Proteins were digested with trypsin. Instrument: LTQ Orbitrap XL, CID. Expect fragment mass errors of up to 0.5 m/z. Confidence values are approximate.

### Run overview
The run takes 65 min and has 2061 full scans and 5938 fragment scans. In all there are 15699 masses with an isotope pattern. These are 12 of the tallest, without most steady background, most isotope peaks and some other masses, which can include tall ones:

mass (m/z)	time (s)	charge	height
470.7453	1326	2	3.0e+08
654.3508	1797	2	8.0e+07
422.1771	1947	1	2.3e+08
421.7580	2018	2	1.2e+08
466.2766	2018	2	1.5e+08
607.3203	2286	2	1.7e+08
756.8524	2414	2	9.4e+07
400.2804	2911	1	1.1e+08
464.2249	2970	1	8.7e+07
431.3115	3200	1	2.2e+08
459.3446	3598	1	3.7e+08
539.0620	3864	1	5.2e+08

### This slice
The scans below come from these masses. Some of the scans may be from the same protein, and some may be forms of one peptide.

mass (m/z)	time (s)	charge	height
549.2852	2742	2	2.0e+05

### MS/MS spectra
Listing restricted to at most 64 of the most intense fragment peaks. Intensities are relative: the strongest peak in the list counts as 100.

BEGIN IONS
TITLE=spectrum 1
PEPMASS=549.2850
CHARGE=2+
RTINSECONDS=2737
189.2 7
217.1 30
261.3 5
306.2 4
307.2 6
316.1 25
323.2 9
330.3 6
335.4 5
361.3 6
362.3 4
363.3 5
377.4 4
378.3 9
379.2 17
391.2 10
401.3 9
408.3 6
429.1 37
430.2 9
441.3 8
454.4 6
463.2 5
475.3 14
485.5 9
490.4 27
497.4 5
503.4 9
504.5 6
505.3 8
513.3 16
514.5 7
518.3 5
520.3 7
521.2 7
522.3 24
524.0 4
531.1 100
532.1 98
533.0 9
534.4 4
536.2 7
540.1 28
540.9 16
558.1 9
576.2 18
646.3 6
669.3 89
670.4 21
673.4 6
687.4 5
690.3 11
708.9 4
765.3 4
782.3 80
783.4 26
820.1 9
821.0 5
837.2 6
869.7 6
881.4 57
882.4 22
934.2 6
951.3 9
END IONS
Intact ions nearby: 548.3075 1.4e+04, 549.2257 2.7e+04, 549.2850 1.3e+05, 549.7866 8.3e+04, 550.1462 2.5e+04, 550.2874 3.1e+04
Peak identities: none
Candidate peptides: unassigned

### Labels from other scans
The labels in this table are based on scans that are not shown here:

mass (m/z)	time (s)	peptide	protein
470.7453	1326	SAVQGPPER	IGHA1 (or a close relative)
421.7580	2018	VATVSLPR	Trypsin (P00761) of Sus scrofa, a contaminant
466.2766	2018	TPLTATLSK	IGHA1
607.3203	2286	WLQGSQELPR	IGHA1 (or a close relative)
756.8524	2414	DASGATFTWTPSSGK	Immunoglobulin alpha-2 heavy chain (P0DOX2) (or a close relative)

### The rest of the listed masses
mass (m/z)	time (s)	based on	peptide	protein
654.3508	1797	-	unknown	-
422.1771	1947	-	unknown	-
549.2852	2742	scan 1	unknown	-
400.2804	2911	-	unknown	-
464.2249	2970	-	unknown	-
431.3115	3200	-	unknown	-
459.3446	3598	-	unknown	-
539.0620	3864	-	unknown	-